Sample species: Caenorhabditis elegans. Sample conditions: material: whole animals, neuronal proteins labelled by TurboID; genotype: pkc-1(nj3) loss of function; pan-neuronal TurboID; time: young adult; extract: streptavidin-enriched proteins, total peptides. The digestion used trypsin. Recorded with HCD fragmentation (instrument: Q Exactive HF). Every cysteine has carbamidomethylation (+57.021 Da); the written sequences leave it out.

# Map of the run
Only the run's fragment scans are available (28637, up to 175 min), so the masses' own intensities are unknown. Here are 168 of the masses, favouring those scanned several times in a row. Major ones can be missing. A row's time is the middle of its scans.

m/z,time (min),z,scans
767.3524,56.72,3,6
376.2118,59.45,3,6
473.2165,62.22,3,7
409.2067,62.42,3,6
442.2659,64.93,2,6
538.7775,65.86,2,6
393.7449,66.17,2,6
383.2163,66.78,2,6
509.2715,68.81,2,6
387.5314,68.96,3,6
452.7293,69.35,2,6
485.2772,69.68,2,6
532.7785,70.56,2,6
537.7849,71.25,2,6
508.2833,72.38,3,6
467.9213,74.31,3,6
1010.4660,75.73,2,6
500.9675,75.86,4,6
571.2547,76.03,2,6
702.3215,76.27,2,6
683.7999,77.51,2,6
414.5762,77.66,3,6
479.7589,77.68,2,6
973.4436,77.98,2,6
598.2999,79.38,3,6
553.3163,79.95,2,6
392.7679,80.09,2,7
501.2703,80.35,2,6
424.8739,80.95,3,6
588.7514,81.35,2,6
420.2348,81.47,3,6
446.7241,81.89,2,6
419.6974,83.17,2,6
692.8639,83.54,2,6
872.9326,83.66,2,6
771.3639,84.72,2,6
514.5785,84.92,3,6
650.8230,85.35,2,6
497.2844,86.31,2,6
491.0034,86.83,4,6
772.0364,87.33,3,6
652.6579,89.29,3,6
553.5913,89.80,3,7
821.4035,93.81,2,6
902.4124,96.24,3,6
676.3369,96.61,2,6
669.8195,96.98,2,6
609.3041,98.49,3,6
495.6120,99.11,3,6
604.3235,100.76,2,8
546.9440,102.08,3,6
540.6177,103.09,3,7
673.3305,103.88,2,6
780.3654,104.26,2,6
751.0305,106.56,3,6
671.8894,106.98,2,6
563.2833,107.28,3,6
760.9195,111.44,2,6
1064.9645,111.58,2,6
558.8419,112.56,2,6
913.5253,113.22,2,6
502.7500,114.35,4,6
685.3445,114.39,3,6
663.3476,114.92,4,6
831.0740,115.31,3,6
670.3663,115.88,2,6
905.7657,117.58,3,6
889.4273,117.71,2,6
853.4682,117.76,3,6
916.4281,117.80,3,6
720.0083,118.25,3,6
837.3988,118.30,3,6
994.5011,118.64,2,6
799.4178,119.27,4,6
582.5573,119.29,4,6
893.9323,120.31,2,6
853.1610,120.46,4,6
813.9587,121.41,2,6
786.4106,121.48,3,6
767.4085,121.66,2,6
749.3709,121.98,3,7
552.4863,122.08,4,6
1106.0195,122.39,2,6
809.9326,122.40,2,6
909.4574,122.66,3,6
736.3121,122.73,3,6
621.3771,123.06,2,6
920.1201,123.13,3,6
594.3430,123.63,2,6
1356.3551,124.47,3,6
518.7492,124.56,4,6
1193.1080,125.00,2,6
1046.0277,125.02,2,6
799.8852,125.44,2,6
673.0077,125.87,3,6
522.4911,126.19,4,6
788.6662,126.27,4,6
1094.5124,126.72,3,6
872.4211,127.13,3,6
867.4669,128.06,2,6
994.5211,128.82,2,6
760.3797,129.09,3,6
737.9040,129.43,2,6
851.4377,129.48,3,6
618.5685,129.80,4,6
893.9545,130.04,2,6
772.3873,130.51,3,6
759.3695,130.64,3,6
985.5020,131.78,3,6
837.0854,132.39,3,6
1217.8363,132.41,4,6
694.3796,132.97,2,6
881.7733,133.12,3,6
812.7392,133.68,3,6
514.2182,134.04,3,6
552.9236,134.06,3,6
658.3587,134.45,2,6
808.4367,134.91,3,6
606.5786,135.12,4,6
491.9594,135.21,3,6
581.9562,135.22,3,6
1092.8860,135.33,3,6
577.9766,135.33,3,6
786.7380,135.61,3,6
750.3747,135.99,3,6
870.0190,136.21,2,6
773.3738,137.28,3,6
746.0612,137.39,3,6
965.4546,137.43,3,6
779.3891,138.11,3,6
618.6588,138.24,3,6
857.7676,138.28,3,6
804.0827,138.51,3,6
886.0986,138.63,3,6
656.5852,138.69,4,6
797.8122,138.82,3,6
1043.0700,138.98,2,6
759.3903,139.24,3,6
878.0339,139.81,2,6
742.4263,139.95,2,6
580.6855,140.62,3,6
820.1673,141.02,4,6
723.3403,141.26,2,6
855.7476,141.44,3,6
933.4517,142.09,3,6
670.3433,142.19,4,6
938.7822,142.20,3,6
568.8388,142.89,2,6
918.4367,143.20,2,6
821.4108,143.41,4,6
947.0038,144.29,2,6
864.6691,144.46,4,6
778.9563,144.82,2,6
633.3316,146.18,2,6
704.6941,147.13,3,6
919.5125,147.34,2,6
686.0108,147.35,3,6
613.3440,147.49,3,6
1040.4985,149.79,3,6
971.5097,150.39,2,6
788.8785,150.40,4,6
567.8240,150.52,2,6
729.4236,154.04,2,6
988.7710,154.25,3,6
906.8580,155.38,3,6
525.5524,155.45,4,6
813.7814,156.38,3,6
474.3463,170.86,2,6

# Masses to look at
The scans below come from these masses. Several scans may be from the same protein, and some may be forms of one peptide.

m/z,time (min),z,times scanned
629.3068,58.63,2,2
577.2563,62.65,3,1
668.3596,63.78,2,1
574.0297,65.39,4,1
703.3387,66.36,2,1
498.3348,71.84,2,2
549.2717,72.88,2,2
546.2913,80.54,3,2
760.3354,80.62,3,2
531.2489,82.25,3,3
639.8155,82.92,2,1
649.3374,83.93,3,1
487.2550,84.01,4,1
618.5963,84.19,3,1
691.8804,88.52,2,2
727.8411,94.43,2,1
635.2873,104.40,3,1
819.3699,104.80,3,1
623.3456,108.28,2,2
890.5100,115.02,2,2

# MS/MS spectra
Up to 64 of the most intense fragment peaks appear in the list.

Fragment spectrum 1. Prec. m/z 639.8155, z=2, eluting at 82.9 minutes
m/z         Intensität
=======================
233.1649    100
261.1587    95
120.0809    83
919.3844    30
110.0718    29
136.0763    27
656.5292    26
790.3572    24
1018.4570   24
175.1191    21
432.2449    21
Peptide: FLVEN[Deamidated]GADVGEK (confidence 85%)
Interpreted peaks: 432.2449 = y4, 790.3572 = y8, 919.3844 = y9, 1018.4570 = y10, 261.1587 = b2, 233.1649 = a2, 120.0809 = Imm-F

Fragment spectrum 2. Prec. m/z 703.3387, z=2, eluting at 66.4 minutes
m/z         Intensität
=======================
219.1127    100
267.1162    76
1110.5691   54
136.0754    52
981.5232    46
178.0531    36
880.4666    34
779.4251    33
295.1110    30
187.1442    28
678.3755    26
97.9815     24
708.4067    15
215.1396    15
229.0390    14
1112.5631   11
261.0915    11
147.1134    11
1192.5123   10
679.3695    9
Peptide: YMETTTTTTVTR with an M+1 precursor (confidence 90%)
Interpreted peaks: 678.3755 = y6, 779.4251 = y7, 880.4666 = y8, 981.5232 = y9, 1110.5691 = y10, 295.1110 = b2, 267.1162 = a2, 261.0915 = internal-ME, 136.0754 = Imm-Y

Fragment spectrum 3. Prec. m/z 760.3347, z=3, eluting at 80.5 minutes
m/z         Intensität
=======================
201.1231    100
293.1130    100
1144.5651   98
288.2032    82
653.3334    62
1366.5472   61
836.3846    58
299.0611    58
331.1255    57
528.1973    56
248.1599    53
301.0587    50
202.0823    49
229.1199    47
Peptide: EVYESPEGDEPEQHYIETK (confidence 60%)
Interpreted peaks: 248.1599 = y2, 1144.5651 = y9, 836.3846 = y14^2+, 229.1199 = b2, 201.1231 = a2, 528.1973 = internal-PEGDE

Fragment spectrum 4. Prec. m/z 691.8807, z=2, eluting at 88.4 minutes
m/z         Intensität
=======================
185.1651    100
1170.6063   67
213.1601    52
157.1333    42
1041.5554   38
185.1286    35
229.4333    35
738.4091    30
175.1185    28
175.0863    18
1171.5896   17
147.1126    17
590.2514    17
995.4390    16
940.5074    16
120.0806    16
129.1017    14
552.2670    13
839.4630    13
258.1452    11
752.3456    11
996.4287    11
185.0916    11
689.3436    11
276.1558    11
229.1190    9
Peptide: VIETTTTTTFIR (confidence 99%)
Interpreted peaks: 175.1185 = y1, 738.4091 = y6, 839.4630 = y7, 940.5074 = y8, 1041.5554 = y9, 1170.6063 = y10, 213.1601 = b2, 185.1651 = a2, 120.0806 = Imm-F

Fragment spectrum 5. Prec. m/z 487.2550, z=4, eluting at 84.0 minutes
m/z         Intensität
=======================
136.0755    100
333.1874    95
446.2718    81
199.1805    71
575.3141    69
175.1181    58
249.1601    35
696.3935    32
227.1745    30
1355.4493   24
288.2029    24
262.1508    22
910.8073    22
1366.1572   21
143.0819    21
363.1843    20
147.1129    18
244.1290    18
Peptide: DKLAHPPPLSEGEELASR (confidence 90%)
Interpreted peaks: 175.1181 = y1, 262.1508 = y2, 333.1874 = y3, 446.2718 = y4, 575.3141 = y5, 244.1290 = b2

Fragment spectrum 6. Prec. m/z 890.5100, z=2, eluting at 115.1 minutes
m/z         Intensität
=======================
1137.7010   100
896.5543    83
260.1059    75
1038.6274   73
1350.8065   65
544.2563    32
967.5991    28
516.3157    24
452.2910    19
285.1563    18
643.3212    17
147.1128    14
Peptide: AGMVAGGVVAAPVALAAVGAK (confidence 90%)
Interpreted peaks: 147.1128 = y1, 516.3157 = y6, 896.5543 = y10, 967.5991 = y11, 1038.6274 = y12, 1137.7010 = y13, 1350.8065 = y16, 260.1059 = b3, 544.2563 = b7, 643.3212 = b8, 285.1563 = internal-VAGG

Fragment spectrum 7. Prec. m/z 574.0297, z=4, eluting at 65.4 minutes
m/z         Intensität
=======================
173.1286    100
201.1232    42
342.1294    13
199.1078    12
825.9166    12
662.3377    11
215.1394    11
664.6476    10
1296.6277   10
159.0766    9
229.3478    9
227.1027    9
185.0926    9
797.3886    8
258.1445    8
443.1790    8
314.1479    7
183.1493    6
Peptide: SLTPEDPEKPTDSVQEHQQK (confidence 90%)
Interpreted peaks: 797.3886 = y6, 1296.6277 = y11, 664.6476 = y17^3+, 201.1232 = b2, 258.1445 = y2-NH3, 173.1286 = a2, 199.1078 = internal-TP, 215.1394 = internal-LT, 227.1027 = internal-PE, 342.1294 = internal-PED, 443.1790 = internal-TPED

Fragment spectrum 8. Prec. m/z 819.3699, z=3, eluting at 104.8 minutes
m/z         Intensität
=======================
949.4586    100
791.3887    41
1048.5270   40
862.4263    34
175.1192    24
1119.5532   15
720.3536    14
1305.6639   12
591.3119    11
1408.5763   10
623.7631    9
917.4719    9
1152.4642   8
Peptide: IRDQSSCGSCWAVSAAETISDR (confidence 90%)
Interpreted peaks: 175.1192 = y1, 591.3119 = y5, 720.3536 = y6, 791.3887 = y7, 862.4263 = y8, 949.4586 = y9, 1048.5270 = y10, 1408.5763 = b12

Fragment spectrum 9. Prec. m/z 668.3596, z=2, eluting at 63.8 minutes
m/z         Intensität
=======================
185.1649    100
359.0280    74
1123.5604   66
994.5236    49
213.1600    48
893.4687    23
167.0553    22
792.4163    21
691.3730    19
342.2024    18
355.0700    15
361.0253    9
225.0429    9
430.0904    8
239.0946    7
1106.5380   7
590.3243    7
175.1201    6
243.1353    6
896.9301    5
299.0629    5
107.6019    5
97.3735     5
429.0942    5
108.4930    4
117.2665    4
Peptide: VIETTTTNTVTR (confidence 99%)
Interpreted peaks: 175.1201 = y1, 590.3243 = y5, 691.3730 = y6, 792.4163 = y7, 893.4687 = y8, 994.5236 = y9, 1123.5604 = y10, 213.1600 = b2, 342.2024 = b3, 1106.5380 = y10-NH3, 185.1649 = a2, 243.1353 = internal-IE

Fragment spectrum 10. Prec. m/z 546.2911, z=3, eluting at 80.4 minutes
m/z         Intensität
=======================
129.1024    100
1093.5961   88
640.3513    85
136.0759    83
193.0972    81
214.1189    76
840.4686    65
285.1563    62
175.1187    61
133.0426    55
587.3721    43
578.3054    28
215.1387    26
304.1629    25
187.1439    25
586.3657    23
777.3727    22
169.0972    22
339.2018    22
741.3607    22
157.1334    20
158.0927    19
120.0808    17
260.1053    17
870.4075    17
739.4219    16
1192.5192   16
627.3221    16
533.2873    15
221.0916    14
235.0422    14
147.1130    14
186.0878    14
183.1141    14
Peptide: VNAVCPGVTVTNLHR (confidence 99%)
Interpreted peaks: 175.1187 = y1, 640.3513 = y5, 739.4219 = y6, 840.4686 = y7, 1093.5961 = y10, 627.3221 = y11^2+, 214.1189 = b2, 285.1563 = b3, 158.0927 = y1-NH3, 133.0426 = Imm-C(cam)

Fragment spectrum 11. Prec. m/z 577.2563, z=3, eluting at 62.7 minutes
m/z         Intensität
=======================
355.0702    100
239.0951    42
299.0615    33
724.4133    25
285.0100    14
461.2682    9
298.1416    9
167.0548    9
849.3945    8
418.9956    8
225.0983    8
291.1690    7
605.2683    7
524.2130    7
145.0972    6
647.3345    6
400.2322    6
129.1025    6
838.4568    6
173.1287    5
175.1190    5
Peptide: SHPDSVEESDGEGLGSK (confidence 90%)
Interpreted peaks: 291.1690 = y3, 461.2682 = y5, 647.3345 = y7, 849.3945 = y9, 225.0983 = b2, 524.2130 = b5, 129.1025 = y1-H2O, 605.2683 = b6-H2O

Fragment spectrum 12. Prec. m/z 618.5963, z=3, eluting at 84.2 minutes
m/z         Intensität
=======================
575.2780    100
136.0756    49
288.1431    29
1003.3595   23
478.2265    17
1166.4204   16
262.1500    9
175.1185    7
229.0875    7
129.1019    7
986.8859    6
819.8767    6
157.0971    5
Peptide: EHFDTEEDYIPSESR (confidence 90%)
Interpreted peaks: 175.1185 = y1, 262.1500 = y2, 478.2265 = y4, 575.2780 = y5, 288.1431 = y5^2+, 1003.3595 = b8, 1166.4204 = b9, 136.0756 = Imm-Y

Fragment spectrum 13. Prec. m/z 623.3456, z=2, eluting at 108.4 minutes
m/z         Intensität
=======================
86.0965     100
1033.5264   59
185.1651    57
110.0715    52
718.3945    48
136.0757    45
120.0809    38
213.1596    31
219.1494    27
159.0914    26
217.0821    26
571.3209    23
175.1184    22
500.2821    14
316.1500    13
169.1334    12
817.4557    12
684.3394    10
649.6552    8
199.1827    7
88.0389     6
Peptide: LVSEVFAPLDR (confidence 99%)
Interpreted peaks: 175.1184 = y1, 500.2821 = y4, 571.3209 = y5, 718.3945 = y6, 817.4557 = y7, 1033.5264 = y9, 213.1596 = b2, 185.1651 = a2, 217.0821 = internal-SE, 316.1500 = internal-VSE, 86.0965 = Imm-L/I, 88.0389 = Imm-D, 120.0809 = Imm-F

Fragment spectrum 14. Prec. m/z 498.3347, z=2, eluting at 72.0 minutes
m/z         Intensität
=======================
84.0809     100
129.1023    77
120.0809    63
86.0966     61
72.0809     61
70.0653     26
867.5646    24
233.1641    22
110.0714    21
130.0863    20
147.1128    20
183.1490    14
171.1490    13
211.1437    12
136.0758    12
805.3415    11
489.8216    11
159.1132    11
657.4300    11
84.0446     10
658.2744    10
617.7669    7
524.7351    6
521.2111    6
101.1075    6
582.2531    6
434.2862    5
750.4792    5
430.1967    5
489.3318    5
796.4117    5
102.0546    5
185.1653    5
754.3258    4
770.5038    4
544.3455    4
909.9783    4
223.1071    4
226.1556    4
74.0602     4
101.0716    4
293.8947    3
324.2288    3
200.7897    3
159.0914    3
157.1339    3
Peptide: KPIIINAVK (confidence 99%)
Interpreted peaks: 147.1128 = y1, 544.3455 = y5, 657.4300 = y6, 867.5646 = y8, 434.2862 = y8^2+, 226.1556 = b2, 750.4792 = b7, 129.1023 = y1-H2O, 130.0863 = y1-NH3, 101.1075 = a1, 489.3318 = parent-H2O^2+, 489.8216 = parent-NH3^2+, 324.2288 = internal-PII, 70.0653 = Imm-P, 72.0809 = Imm-V, 84.0809 = Imm-K-NH3, 86.0966 = Imm-L/I

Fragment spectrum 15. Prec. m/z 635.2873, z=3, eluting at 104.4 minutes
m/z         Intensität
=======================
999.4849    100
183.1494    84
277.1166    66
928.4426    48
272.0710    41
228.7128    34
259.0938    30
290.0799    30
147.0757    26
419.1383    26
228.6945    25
Peptide: ECFEEPIASELEHASR (confidence 60%)
Interpreted peaks: 928.4426 = y8, 999.4849 = y9, 290.0799 = b2, 272.0710 = b2-H2O, 419.1383 = b3-H2O, 259.0938 = internal-EE, 277.1166 = internal-FE

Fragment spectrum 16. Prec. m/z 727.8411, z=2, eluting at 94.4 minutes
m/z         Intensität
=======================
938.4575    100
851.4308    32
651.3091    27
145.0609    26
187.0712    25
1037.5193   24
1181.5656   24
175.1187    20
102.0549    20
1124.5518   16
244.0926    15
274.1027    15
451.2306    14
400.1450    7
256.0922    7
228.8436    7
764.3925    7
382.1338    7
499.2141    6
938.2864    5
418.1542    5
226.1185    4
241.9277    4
Peptide: SGEGSVSSLAEFER (confidence 99%)
Interpreted peaks: 175.1187 = y1, 451.2306 = y3, 651.3091 = y5, 764.3925 = y6, 851.4308 = y7, 938.4575 = y8, 1037.5193 = y9, 1124.5518 = y10, 1181.5656 = y11, 145.0609 = b2, 274.1027 = b3, 418.1542 = b5, 256.0922 = b3-H2O, 400.1450 = b5-H2O, 499.2141 = b6-H2O, 187.0712 = internal-GE, 244.0926 = internal-GEG, 102.0549 = Imm-E

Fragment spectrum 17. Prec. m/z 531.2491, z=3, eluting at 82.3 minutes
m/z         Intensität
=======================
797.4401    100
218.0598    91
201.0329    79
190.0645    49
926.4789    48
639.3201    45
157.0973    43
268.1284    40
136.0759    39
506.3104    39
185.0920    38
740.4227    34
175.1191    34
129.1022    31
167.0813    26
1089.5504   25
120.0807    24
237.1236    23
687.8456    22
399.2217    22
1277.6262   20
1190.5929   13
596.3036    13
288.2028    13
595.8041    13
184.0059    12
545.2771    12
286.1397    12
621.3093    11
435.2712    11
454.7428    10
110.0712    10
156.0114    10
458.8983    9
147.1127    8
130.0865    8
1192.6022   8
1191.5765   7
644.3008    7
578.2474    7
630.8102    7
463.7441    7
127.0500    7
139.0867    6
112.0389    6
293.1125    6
Peptide: GCPSTYEGPHAFIR (confidence 99%)
Interpreted peaks: 175.1191 = y1, 288.2028 = y2, 435.2712 = y3, 506.3104 = y4, 740.4227 = y6, 797.4401 = y7, 399.2217 = y7^2+, 926.4789 = y8, 463.7441 = y8^2+, 1089.5504 = y9, 545.2771 = y9^2+, 1190.5929 = y10, 595.8041 = y10^2+, 1277.6262 = y11, 639.3201 = y11^2+, 687.8456 = y12^2+, 458.8983 = y12^3+, 218.0598 = b2, 454.7428 = y8-H2O^2+, 630.8102 = y11-NH3^2+, 190.0645 = a2, 157.0973 = internal-PS-CO, 167.0813 = internal-PS-H2O, 185.0920 = internal-PS, 268.1284 = internal-PST-H2O, 286.1397 = internal-PST, 293.1125 = internal-YE, 578.2474 = internal-PSTYE, 110.0712 = Imm-H, 120.0807 = Imm-F, 136.0759 = Imm-Y, 596.3036 = y10^2+ iso1

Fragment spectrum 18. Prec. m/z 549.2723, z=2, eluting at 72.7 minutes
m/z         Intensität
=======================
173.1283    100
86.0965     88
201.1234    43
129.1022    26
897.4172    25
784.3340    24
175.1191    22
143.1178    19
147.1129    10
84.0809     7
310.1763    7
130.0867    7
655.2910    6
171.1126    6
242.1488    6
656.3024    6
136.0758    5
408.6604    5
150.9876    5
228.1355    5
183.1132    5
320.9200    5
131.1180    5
Peptide: SIIESEEYK (confidence 99%)
Interpreted peaks: 147.1129 = y1, 310.1763 = y2, 655.2910 = y5, 784.3340 = y6, 897.4172 = y7, 201.1234 = b2, 129.1022 = y1-H2O, 130.0867 = y1-NH3, 183.1132 = b2-H2O, 173.1283 = a2, 84.0809 = Imm-K-NH3, 86.0965 = Imm-L/I, 136.0758 = Imm-Y

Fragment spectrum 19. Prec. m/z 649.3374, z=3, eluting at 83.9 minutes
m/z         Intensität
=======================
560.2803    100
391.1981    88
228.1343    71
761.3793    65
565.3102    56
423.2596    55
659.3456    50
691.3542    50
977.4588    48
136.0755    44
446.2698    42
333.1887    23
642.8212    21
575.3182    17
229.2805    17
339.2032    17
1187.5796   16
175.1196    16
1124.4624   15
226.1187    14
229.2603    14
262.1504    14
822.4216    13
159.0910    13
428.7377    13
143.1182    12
Same neutral mass as scan 5, in a different charge state and at about the same time. Shared peaks include that scan's y1, y2, y3, y4 and y5.
Peptide: DKLAHPPPLSEGEELASR (confidence 99%)
Interpreted peaks: 175.1196 = y1, 262.1504 = y2, 333.1887 = y3, 446.2698 = y4, 575.3182 = y5, 761.3793 = y7, 977.4588 = y9, 1187.5796 = y11, 642.8212 = y12^2+, 691.3542 = y13^2+, 565.3102 = b5, 428.7377 = b8^2+, 226.1187 = b2-H2O, 339.2032 = b3-H2O

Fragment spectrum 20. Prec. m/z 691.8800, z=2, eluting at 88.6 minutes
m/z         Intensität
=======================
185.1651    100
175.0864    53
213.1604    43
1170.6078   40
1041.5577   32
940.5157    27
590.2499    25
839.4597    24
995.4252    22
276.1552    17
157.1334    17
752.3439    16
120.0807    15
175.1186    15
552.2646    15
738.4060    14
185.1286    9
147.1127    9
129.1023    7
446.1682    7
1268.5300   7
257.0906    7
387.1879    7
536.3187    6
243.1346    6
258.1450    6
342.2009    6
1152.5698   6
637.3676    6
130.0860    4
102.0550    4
Same precursor as scan 4 and at about the same time. The peaks in common include that scan's b2, y1, y6, y7, y8, y9 and y10.
Peptide: VIETTTTTTFIR (confidence 99%)
Interpreted peaks: 175.1186 = y1, 536.3187 = y4, 637.3676 = y5, 738.4060 = y6, 839.4597 = y7, 940.5157 = y8, 1041.5577 = y9, 1170.6078 = y10, 213.1604 = b2, 342.2009 = b3, 1152.5698 = y10-H2O, 185.1651 = a2, 243.1346 = internal-IE, 102.0550 = Imm-E, 120.0807 = Imm-F

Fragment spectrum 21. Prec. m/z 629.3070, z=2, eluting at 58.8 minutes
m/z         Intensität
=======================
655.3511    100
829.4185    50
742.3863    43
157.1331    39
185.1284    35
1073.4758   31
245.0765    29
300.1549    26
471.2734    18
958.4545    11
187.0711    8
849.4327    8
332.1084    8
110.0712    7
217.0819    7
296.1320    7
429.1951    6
Peptide: LADESSPSPAQR (confidence 99%)
Interpreted peaks: 471.2734 = y4, 655.3511 = y6, 742.3863 = y7, 829.4185 = y8, 958.4545 = y9, 1073.4758 = y10, 185.1284 = b2, 300.1549 = b3, 429.1951 = b4, 157.1331 = a2, 187.0711 = internal-AD, 217.0819 = internal-ES, 245.0765 = internal-DE, 332.1084 = internal-DES

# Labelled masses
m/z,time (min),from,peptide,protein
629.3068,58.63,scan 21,LADESSPSPAQR,unc-44
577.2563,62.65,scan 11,SHPDSVEESDGEGLGSK,unc-44
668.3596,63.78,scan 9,VIETTTTNTVTR,unc-44
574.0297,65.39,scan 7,SLTPEDPEKPTDSVQEHQQK,unc-44
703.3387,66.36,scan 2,YMETTTTTTVTR with an M+1 precursor,unc-44
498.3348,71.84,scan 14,KPIIINAVK,arrd-25
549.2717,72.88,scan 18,SIIESEEYK,unc-44
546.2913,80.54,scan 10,VNAVCPGVTVTNLHR,"DeHydrogenases, Short chain (Q8MXS8)"
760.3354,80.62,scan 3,EVYESPEGDEPEQHYIETK (uncertain),"unc-44, if the peptide is right"
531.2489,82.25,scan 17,GCPSTYEGPHAFIR,arrd-25
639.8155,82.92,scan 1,FLVEN[Deamidated]GADVGEK,unc-44
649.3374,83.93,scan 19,DKLAHPPPLSEGEELASR,unc-44
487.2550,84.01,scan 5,DKLAHPPPLSEGEELASR,unc-44
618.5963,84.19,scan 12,EHFDTEEDYIPSESR,unc-44
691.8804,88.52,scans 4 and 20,VIETTTTTTFIR,unc-44
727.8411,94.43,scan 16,SGEGSVSSLAEFER,unc-44
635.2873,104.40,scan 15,ECFEEPIASELEHASR (uncertain),"unc-44, if the peptide is right"
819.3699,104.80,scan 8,IRDQSSCGSCWAVSAAETISDR,cpr-9
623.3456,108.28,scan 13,LVSEVFAPLDR,unc-44
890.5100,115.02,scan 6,AGMVAGGVVAAPVALAAVGAK,unc-44

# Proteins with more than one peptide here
- Scans 1, 2, 4, 5, 6, 7, 9, 11, 12, 13, 16, 18, 19, 20 and 21: 13 peptides of AO13 ankyrin (unc-44, Q17343). These scans cover residues 740-751, 1052-1069, 1732-1743, 2703-2719, 2727-2747, 4701-4712, 4868-4879, 5017-5031, 5455-5463, 5781-5792, 6043-6053, 6573-6592 and 6713-6726 of its 6994 residues. Scans 3 and 15 may belong here too.
- Scans 14 and 17: 2 peptides of Arrestin C-terminal-like domain-containing protein (arrd-25, Q17624). These scans cover residues 39-47 and 109-122 of its 584 residues.